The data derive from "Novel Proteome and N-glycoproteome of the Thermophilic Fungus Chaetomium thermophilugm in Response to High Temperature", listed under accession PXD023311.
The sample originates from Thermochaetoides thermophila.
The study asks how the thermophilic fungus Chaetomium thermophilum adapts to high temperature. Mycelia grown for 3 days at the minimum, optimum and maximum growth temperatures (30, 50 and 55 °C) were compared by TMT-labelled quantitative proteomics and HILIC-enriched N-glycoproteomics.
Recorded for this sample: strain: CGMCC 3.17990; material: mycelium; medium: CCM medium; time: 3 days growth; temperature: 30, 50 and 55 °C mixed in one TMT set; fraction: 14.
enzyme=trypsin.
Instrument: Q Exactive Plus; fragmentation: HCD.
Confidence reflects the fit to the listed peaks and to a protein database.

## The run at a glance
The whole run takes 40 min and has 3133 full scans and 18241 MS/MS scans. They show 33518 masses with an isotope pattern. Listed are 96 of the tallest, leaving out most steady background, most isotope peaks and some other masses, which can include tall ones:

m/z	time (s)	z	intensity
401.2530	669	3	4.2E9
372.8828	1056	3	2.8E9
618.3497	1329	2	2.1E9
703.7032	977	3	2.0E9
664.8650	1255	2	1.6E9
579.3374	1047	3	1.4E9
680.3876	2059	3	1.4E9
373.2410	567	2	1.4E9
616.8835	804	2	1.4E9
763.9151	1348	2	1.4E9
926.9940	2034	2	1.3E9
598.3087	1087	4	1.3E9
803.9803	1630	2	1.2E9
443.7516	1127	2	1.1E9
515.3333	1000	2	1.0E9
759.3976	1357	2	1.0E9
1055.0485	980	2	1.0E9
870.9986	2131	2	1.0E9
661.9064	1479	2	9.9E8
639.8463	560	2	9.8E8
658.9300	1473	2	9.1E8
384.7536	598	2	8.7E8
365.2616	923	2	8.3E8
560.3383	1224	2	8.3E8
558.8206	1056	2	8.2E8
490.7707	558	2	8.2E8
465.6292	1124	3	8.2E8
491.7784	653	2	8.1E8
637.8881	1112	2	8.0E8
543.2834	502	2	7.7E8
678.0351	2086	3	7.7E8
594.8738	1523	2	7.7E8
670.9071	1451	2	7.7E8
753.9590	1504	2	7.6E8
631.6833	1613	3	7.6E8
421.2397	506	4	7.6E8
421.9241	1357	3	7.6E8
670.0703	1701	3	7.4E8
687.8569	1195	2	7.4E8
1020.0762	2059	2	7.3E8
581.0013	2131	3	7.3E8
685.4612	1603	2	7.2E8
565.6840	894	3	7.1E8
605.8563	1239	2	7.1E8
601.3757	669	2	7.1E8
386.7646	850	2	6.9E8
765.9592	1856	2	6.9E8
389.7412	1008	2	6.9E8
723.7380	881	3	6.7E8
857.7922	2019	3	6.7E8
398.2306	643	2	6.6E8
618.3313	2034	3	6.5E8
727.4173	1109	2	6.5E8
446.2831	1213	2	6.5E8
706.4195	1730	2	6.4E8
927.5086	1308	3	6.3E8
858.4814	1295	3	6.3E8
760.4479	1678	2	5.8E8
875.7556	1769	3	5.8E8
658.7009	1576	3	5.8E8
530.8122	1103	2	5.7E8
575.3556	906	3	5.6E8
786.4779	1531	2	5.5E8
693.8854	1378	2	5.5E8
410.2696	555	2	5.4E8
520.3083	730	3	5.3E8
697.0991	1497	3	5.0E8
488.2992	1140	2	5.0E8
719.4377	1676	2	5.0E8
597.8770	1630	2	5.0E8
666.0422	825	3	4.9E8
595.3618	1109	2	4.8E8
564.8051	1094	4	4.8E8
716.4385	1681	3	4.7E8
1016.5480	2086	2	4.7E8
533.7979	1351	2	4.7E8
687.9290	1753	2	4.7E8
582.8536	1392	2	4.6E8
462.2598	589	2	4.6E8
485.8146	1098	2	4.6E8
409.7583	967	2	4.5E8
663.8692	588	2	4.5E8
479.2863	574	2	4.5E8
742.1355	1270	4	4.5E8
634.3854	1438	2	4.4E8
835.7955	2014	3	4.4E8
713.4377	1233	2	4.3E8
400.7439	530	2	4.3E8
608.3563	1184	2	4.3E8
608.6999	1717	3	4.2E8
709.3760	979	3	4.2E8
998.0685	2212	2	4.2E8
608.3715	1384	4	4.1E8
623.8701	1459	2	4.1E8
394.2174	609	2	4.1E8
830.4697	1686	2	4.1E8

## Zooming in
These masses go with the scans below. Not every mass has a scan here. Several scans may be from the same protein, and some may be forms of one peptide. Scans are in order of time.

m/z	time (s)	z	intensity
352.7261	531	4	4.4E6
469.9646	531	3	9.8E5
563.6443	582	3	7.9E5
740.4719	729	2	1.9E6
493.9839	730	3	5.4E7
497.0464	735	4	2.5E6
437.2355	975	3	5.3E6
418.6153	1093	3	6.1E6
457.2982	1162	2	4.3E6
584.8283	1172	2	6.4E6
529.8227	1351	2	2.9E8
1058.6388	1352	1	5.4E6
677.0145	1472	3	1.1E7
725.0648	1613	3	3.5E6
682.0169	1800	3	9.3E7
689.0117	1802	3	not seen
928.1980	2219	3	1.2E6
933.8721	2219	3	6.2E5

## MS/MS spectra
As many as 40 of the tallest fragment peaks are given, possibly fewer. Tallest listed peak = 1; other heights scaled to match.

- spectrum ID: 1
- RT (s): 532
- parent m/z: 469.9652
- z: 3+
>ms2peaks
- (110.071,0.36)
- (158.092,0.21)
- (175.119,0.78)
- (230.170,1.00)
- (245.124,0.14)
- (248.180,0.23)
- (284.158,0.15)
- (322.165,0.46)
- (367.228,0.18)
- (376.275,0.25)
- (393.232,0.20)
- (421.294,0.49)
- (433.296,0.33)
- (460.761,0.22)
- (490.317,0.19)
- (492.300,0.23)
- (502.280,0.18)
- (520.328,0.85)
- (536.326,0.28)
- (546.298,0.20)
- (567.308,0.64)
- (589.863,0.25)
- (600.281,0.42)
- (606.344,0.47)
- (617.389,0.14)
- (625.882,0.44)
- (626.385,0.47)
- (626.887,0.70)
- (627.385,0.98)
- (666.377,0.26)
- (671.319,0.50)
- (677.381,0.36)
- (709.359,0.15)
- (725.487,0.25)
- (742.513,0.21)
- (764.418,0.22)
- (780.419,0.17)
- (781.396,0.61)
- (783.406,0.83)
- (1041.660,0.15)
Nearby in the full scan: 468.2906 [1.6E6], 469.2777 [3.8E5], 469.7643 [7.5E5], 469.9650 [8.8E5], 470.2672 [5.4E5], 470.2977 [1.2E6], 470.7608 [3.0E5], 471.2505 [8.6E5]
Possible identities:
  (tmt)-HAEVPIK(tmt)R | firm, 98%
Source protein: Uncharacterized protein (CTHT_0073620, G0SHW6, Chaetomium thermophilum)
Fragment matches:
Imm-H 110.071
y(1)-NH3 158.092
y(1) 175.119
intact tag 230.170
b(3)++ 284.158
b(1) 367.228
y(5)++ 421.294
b(3) 567.308
b(7)++ 617.389
b(4) 666.377
y(4)-NH3 725.487
y(4) 742.513
y(7) 1041.660

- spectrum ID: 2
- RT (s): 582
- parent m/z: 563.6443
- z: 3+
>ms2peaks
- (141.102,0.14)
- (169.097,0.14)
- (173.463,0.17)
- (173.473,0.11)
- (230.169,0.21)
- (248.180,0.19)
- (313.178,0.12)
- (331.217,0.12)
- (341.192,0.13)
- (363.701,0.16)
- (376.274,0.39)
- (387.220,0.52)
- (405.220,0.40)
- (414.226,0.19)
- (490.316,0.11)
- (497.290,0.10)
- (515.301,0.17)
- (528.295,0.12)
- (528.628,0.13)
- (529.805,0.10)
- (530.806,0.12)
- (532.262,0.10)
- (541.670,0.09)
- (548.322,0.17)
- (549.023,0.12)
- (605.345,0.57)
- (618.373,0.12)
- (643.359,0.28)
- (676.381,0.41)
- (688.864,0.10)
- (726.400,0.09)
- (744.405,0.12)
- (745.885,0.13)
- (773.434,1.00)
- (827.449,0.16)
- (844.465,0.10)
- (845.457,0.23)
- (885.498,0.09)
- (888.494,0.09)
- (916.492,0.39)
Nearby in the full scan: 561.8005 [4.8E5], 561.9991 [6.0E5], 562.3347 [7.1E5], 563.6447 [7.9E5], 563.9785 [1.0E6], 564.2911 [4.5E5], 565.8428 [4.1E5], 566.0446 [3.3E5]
Possible identities:
  (tmt)-TPSQTTAPAGGDK(tmt) | firm, 99%
Source protein: 26S proteasome regulatory subunit RPN2 (CTHT_0018170, G0S2R3, Chaetomium thermophilum)
Fragment matches:
int AP-CO 141.102
int AP 169.097
intact tag 230.169
b(1) 331.217
y(1) 376.274
y(6)++ 387.220
y(7)-NH3++ 414.226
b(3)-H2O 497.290
b(3) 515.301
y(3) 548.322
y(4) 605.345
b(4) 643.359
y(5) 676.381
b(5)-H2O 726.400
b(5) 744.405
y(6) 773.434
b(6)-H2O 827.449
y(7) 844.465
b(6) 845.457
a(7) 888.494
b(7) 916.492

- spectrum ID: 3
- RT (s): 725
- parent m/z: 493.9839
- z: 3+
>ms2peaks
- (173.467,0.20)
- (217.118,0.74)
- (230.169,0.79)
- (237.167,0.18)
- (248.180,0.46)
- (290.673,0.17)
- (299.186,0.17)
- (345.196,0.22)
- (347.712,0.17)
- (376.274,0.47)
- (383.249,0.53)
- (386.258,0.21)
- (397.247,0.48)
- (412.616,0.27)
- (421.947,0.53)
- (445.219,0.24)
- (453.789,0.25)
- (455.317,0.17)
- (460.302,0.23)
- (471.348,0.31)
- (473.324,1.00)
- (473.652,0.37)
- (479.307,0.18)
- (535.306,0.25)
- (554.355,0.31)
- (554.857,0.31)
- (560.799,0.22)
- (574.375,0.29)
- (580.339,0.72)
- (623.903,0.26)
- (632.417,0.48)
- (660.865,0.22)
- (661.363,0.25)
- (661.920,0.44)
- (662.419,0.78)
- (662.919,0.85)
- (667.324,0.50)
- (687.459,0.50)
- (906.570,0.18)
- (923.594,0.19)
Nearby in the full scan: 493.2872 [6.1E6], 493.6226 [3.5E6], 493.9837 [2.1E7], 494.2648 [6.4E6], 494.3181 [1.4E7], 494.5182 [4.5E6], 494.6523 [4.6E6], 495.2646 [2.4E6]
Possible identities:
  (tmt)-RPNPVLK(tmt)PT | firm, 98%
Source protein: Alternative oxidase (CTHT_0031430, G0S4L5, Chaetomium thermophilum)
Fragment matches:
y(2) 217.118
intact tag 230.169
b(3)-NH3++ 290.673
b(3)++ 299.186
b(4)++ 347.712
b(5)++ 397.247
b(6)++ 453.789
y(3) 574.375
b(3)-NH3 580.339
b(7)-NH3++ 623.903
b(7)++ 632.417
y(4) 687.459
b(6) 906.570

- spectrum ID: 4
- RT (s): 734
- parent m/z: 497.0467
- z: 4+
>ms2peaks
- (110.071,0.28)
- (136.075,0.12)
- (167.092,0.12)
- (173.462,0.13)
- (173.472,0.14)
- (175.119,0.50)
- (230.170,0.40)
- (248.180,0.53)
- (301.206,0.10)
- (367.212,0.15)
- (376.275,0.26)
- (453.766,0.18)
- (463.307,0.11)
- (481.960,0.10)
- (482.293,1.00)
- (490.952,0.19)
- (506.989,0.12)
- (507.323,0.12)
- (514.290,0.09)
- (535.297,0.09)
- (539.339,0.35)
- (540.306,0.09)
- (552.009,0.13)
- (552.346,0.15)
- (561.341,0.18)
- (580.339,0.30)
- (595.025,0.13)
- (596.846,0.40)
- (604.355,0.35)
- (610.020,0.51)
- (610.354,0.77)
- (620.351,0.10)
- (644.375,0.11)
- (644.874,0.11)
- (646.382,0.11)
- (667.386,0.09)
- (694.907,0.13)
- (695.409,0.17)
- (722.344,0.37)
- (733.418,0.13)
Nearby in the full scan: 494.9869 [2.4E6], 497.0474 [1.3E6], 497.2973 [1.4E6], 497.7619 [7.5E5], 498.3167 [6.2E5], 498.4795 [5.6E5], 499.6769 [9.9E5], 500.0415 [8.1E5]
Possible identities:
  (tmt)-RPNPVLK(tmt)PTGYER | firm, 99%
Source protein: Alternative oxidase (CTHT_0031430, G0S4L5, Chaetomium thermophilum)
Fragment matches:
Imm-Y 136.075
y(1) 175.119
intact tag 230.170
b(10)+++ 506.989
b(10)+++ isotope 507.323
y(7)++ 540.306
b(11)+++ 561.341
b(3)-NH3 580.339
y(8)++ 596.846
b(12)+++ 604.355
y(9)++ 646.382
y(10)++ 694.907
y(10)++ isotope 695.409
y(6) 722.344

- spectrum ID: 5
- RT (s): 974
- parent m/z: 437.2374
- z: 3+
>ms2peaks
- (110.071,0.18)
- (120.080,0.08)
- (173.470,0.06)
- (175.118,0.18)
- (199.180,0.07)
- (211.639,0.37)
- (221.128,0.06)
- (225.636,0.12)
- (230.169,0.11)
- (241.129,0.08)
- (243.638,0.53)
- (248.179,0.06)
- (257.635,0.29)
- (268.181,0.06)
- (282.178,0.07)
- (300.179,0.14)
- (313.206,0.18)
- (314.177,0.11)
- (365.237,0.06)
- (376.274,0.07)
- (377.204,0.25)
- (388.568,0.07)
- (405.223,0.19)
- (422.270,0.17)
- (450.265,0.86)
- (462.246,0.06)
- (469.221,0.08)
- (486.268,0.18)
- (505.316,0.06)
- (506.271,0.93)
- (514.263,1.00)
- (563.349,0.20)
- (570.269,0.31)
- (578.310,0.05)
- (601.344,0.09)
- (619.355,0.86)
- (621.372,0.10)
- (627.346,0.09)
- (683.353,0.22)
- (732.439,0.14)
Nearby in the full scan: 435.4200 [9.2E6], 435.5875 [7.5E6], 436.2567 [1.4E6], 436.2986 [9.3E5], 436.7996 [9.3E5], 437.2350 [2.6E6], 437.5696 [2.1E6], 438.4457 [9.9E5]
Possible identities:
  (tmt)-M(ox)HLLTFM(ox)R | firm, 99%
Source protein: Alternative oxidase (CTHT_0031430, G0S4L5, Chaetomium thermophilum)
Fragment matches:
Imm-H 110.071
Imm-F 120.080
y(1) 175.118
intact tag 230.169
b(2)++ 257.635
b(3)++ 314.177
b(1) 377.204
y(3)-CH4SO 405.223
b(2)-CH4SO 450.265
y(3) 469.221
a(2) 486.268
y(4)-CH4SO 506.271
b(2) 514.263
b(3)-CH4SO 563.349
y(4) 570.269
y(5)-CH4SO 619.355
b(3) 627.346
y(5) 683.353
y(6)-CH4SO 732.439

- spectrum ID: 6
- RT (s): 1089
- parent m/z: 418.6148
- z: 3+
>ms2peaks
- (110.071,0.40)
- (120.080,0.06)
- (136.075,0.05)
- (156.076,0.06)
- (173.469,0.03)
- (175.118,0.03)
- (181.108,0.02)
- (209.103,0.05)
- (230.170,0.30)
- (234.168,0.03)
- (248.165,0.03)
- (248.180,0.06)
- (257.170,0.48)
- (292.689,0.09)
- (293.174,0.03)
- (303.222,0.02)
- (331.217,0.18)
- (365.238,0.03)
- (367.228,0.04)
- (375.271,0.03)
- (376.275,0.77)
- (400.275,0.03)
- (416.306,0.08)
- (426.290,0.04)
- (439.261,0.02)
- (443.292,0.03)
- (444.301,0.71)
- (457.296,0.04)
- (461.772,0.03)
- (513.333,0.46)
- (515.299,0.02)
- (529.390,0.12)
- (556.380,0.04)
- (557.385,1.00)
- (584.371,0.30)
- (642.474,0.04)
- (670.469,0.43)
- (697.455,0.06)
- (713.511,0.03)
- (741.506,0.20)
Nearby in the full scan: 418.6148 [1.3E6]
Possible identities:
  (tmt)-TLLLAHK(tmt) | firm, 99%
Source protein: Putative transcription factor (CTHT_0051900, G0SDI4, Chaetomium thermophilum)
Fragment matches:
Imm-H 110.071
int AH-CO 181.108
int AH 209.103
intact tag 230.170
y(2)++ 257.170
y(3)++ 292.689
a(1) 303.222
b(1) 331.217
y(1) 376.275
a(2) 416.306
b(2)-H2O 426.290
b(2) 444.301
y(2) 513.333
a(3) 529.390
b(3) 557.385
y(3) 584.371
a(4) 642.474
b(4) 670.469
y(4) 697.455
a(5) 713.511
b(5) 741.506

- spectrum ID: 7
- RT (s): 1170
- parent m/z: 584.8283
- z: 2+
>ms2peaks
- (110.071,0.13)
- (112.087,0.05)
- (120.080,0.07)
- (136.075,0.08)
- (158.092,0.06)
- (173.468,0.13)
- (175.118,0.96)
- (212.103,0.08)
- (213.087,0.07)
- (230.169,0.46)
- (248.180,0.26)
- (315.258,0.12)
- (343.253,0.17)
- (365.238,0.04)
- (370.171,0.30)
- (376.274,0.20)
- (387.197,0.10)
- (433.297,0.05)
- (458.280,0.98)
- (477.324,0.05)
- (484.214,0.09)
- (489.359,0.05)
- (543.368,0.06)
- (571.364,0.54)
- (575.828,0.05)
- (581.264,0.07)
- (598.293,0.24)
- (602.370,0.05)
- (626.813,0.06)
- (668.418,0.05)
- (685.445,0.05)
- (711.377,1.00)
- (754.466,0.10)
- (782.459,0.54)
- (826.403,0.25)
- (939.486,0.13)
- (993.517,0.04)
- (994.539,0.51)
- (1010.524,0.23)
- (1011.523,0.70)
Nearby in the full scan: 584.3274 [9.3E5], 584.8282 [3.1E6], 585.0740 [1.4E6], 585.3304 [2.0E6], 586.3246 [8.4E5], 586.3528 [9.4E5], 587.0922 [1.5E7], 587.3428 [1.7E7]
Possible identities:
  (tmt)-LDLPNPDR | firm, 99%
Source protein: Deoxycytidylate deaminase (CTHT_0052290, G0SDM3, Chaetomium thermophilum)
Fragment matches:
Imm-R-NH3 112.087
y(1)-NH3 158.092
y(1) 175.118
int PN 212.103
int PD 213.087
intact tag 230.169
a(1) 315.258
b(1) 343.253
y(3)-NH3 370.171
y(3) 387.197
b(2) 458.280
y(4)-NH3 484.214
a(3) 543.368
b(3) 571.364
precursor-H2O++ 575.828
y(5)-NH3 581.264
y(5) 598.293
b(4) 668.418
y(6) 711.377
a(5) 754.466
b(5) 782.459
y(7) 826.403
b(7) 994.539

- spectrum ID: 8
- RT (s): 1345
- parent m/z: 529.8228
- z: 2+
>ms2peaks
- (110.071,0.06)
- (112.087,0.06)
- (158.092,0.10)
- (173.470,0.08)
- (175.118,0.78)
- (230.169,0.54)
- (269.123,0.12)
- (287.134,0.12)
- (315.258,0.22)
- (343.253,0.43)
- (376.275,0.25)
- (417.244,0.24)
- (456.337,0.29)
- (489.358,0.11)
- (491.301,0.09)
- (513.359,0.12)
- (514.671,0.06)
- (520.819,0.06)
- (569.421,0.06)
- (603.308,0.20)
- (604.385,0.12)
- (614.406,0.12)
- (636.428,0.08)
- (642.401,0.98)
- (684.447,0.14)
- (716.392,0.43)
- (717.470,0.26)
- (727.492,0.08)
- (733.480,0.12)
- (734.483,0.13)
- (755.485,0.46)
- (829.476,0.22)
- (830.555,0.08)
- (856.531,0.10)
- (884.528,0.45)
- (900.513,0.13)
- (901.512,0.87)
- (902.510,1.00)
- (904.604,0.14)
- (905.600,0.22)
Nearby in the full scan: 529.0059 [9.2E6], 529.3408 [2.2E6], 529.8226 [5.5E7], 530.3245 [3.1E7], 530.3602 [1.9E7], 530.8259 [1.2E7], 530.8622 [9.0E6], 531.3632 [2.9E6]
Possible identities:
  (tmt)-LLGEIER | good, 85%
  (tmt)-LLGELER | speculative, 10%
Source protein: Alternative oxidase (CTHT_0031430, G0S4L5, Chaetomium thermophilum)
Fragment matches for the leading candidate:
Imm-R-NH3 112.087
y(1)-NH3 158.092
y(1) 175.118
intact tag 230.169
y(2)-NH3 287.134
a(1) 315.258
b(1) 343.253
y(3) 417.244
b(2) 456.337
b(3) 513.359
precursor-H2O++ 520.819
y(5) 603.308
a(4) 614.406
b(4) 642.401
y(6) 716.392
a(5) 727.492
b(5) 755.485
a(6) 856.531
b(6) 884.528

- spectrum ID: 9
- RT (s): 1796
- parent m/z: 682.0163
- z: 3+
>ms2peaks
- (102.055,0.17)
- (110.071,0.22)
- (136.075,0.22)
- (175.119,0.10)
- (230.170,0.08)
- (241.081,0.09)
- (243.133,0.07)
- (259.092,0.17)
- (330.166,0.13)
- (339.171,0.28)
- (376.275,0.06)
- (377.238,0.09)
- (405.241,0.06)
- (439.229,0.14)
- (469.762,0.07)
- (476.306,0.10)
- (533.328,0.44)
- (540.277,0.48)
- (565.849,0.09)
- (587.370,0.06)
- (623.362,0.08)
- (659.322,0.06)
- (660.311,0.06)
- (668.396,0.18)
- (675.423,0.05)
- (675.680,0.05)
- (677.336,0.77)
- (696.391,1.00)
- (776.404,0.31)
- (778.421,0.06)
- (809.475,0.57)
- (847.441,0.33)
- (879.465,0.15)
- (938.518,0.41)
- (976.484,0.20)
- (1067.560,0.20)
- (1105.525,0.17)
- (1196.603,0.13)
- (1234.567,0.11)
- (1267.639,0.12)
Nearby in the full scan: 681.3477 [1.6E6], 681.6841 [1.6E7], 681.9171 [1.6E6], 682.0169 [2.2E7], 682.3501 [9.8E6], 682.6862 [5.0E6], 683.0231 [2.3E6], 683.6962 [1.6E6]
Possible identities:
  (tmt)-FVGYLEEEAVHTYTR isolated at M+1 | firm, 99%
Source protein: Alternative oxidase (CTHT_0031430, G0S4L5, Chaetomium thermophilum)
Fragment matches:
Imm-E 102.055
Imm-H 110.071
Imm-Y 136.075
y(1) 175.119
intact tag 230.170
int EE-H2O 241.081
int LE 243.133
int EE 259.092
y(5)-H2O++ 330.166
y(5)++ 339.171
b(1) 377.238
y(3) 439.229
b(2) 476.306
b(3) 533.328
y(4) 540.277
y(5)-H2O 659.322
y(5)-NH3 660.311
a(4) 668.396
precursor-H2O+++ 675.680
y(5) 677.336
b(4) 696.391
y(6) 776.404
b(5) 809.475
y(7) 847.441
b(6) 938.518
y(8) 976.484
b(7) 1067.560
y(9) 1105.525
b(8) 1196.603
y(10) 1234.567
b(9) 1267.639

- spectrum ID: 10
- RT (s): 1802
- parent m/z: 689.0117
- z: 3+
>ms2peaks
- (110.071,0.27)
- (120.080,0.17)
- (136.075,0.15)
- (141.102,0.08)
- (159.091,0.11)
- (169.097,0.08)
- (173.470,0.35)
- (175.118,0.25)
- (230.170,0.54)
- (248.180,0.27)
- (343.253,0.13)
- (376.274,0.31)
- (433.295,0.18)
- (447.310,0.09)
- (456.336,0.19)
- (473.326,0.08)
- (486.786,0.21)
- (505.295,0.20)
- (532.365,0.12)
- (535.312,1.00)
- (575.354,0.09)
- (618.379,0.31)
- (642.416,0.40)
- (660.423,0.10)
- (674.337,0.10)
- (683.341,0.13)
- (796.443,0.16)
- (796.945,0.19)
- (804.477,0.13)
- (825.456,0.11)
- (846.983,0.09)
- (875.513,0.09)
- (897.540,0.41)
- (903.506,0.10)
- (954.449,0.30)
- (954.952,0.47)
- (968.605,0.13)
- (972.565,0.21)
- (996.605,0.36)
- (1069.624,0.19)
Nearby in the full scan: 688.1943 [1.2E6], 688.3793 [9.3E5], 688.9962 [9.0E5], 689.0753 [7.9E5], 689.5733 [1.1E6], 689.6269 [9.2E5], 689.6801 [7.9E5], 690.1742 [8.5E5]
Possible identities:
  (tmt)-FVGYLEEEAVHTYTR with a sodium ion in place of a proton (+21.982 Da); the site is not settled | speculative, 30%
  (tmt)-SYPAGLGPQSSNMMAAPR isolated at M+1 | speculative, 15%
Source protein: Alternative oxidase (CTHT_0031430, G0S4L5, Chaetomium thermophilum), if the peptide is right
Fragment matches for the leading candidate:
Imm-H 110.071
Imm-F 120.080
Imm-Y 136.075
y(1) 175.118
intact tag 230.170
precursor-NH3+++ 683.341

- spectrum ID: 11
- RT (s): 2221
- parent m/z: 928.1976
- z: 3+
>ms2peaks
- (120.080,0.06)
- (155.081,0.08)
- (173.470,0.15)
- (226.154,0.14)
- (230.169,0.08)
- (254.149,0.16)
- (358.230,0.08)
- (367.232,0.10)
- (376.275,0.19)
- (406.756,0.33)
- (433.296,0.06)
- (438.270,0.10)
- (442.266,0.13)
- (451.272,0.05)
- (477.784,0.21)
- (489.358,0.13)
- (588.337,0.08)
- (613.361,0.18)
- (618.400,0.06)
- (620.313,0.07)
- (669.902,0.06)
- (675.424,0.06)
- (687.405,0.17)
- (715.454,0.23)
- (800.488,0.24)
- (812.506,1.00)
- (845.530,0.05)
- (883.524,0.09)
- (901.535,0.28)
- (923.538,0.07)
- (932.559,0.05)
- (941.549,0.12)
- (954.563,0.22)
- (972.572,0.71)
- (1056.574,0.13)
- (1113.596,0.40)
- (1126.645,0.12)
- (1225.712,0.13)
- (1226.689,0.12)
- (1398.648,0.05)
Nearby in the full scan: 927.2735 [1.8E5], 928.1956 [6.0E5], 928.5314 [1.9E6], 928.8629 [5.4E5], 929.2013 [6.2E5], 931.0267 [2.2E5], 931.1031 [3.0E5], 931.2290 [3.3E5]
Possible identities:
  (tmt)-MLNVITAPGVLAFLGDEPPELK(tmt) | firm, 99%
Source protein: 26S proteasome regulatory subunit RPN2 (CTHT_0018170, G0S2R3, Chaetomium thermophilum)
Fragment matches:
Imm-F 120.080
int PG 155.081
intact tag 230.169
int PGV 254.149
y(4)++ 358.230
int PGVL 367.232
y(1) 376.275
y(5)++ 406.756
int PGVLA 438.270
y(2) 489.358
b(3) 588.337
y(3) 618.400
b(4) 687.405
y(4) 715.454
b(5) 800.488
y(5) 812.506
b(6)-H2O 883.524
b(6) 901.535
y(6)-H2O 923.538
y(6) 941.549
b(7)-H2O 954.563
b(7) 972.572
y(7) 1056.574
y(8) 1113.596
b(9) 1126.645
b(10) 1225.712
y(9) 1226.689

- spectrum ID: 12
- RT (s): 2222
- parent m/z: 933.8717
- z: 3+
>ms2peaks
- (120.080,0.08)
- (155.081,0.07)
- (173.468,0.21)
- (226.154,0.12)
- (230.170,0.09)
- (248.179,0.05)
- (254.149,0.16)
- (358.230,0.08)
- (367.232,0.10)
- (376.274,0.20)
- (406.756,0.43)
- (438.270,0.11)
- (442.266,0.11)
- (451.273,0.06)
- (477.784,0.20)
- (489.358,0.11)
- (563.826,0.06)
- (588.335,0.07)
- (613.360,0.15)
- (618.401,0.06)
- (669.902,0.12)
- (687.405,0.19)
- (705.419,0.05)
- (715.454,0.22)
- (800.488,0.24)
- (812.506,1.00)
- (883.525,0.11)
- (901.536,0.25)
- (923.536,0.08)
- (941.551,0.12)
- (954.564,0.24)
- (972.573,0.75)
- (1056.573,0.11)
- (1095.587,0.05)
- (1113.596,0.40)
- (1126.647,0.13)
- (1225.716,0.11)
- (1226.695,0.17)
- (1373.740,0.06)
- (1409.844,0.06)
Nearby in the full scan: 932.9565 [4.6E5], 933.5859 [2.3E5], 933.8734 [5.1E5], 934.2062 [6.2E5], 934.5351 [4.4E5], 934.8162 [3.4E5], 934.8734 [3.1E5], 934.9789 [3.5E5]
Possible identities:
  (tmt)-MLNVITAP(ox)GVLAFLGDEPPELK(tmt) isolated at M+1 | good, 90%
Source protein: 26S proteasome regulatory subunit RPN2 (CTHT_0018170, G0S2R3, Chaetomium thermophilum)
Fragment matches:
Imm-F 120.080
intact tag 230.170
y(4)++ 358.230
y(1) 376.274
y(5)++ 406.756
y(2) 489.358
b(3) 588.335
y(3) 618.401
b(4) 687.405
y(4) 715.454
b(5) 800.488
y(5) 812.506
b(6)-H2O 883.525
b(6) 901.536
y(6)-H2O 923.536
y(6) 941.551
b(7)-H2O 954.564
b(7) 972.573
y(7) 1056.573
y(8)-H2O 1095.587
y(8) 1113.596
y(10) 1373.740

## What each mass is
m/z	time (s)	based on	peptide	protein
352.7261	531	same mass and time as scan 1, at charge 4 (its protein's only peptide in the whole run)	(tmt)-HAEVPIK(tmt)R	Uncharacterized protein (G0SHW6) (rests on one peptide)
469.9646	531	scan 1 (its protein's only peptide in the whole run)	(tmt)-HAEVPIK(tmt)R	Uncharacterized protein (G0SHW6) (rests on one peptide)
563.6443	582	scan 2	(tmt)-TPSQTTAPAGGDK(tmt)	26S proteasome regulatory subunit RPN2 (G0S2R3)
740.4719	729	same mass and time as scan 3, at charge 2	(tmt)-RPNPVLK(tmt)PT	Alternative oxidase (G0S4L5)
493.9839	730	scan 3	(tmt)-RPNPVLK(tmt)PT	Alternative oxidase (G0S4L5)
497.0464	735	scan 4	(tmt)-RPNPVLK(tmt)PTGYER	Alternative oxidase (G0S4L5)
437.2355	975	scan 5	(tmt)-M(ox)HLLTFM(ox)R	Alternative oxidase (G0S4L5)
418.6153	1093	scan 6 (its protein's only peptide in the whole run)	(tmt)-TLLLAHK(tmt)	Putative transcription factor (G0SDI4) (rests on one peptide)
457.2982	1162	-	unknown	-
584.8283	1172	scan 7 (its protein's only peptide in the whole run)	(tmt)-LDLPNPDR	Deoxycytidylate deaminase (G0SDM3) (rests on one peptide)
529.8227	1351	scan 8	(tmt)-LLGEIER	Alternative oxidase (G0S4L5)
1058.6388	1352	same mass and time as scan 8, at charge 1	(tmt)-LLGEIER	Alternative oxidase (G0S4L5)
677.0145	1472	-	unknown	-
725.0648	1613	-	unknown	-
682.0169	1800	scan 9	(tmt)-FVGYLEEEAVHTYTR isolated at M+1	Alternative oxidase (G0S4L5)
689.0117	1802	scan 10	(tmt)-FVGYLEEEAVHTYTR with a sodium ion in place of a proton (+21.982 Da) (unlocalised) (only a guess)	Alternative oxidase (G0S4L5), if the peptide is right
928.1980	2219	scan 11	(tmt)-MLNVITAPGVLAFLGDEPPELK(tmt)	26S proteasome regulatory subunit RPN2 (G0S2R3)
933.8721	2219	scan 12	(tmt)-MLNVITAP(ox)GVLAFLGDEPPELK(tmt) isolated at M+1	26S proteasome regulatory subunit RPN2 (G0S2R3)

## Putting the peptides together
- Scans 2, 11 and 12: 2 peptides of 26S proteasome regulatory subunit RPN2 (CTHT_0018170, G0S2R3, Chaetomium thermophilum). These scans cover residues 1-22 and 927-939 of its 1680 residues.
- Scans 3, 4, 5, 8 and 9: 5 peptides of Alternative oxidase (CTHT_0031430, G0S4L5, Chaetomium thermophilum). These scans cover residues 67-74, 111-132 and 204-216 of its 221 residues. Scan 10 may belong here too.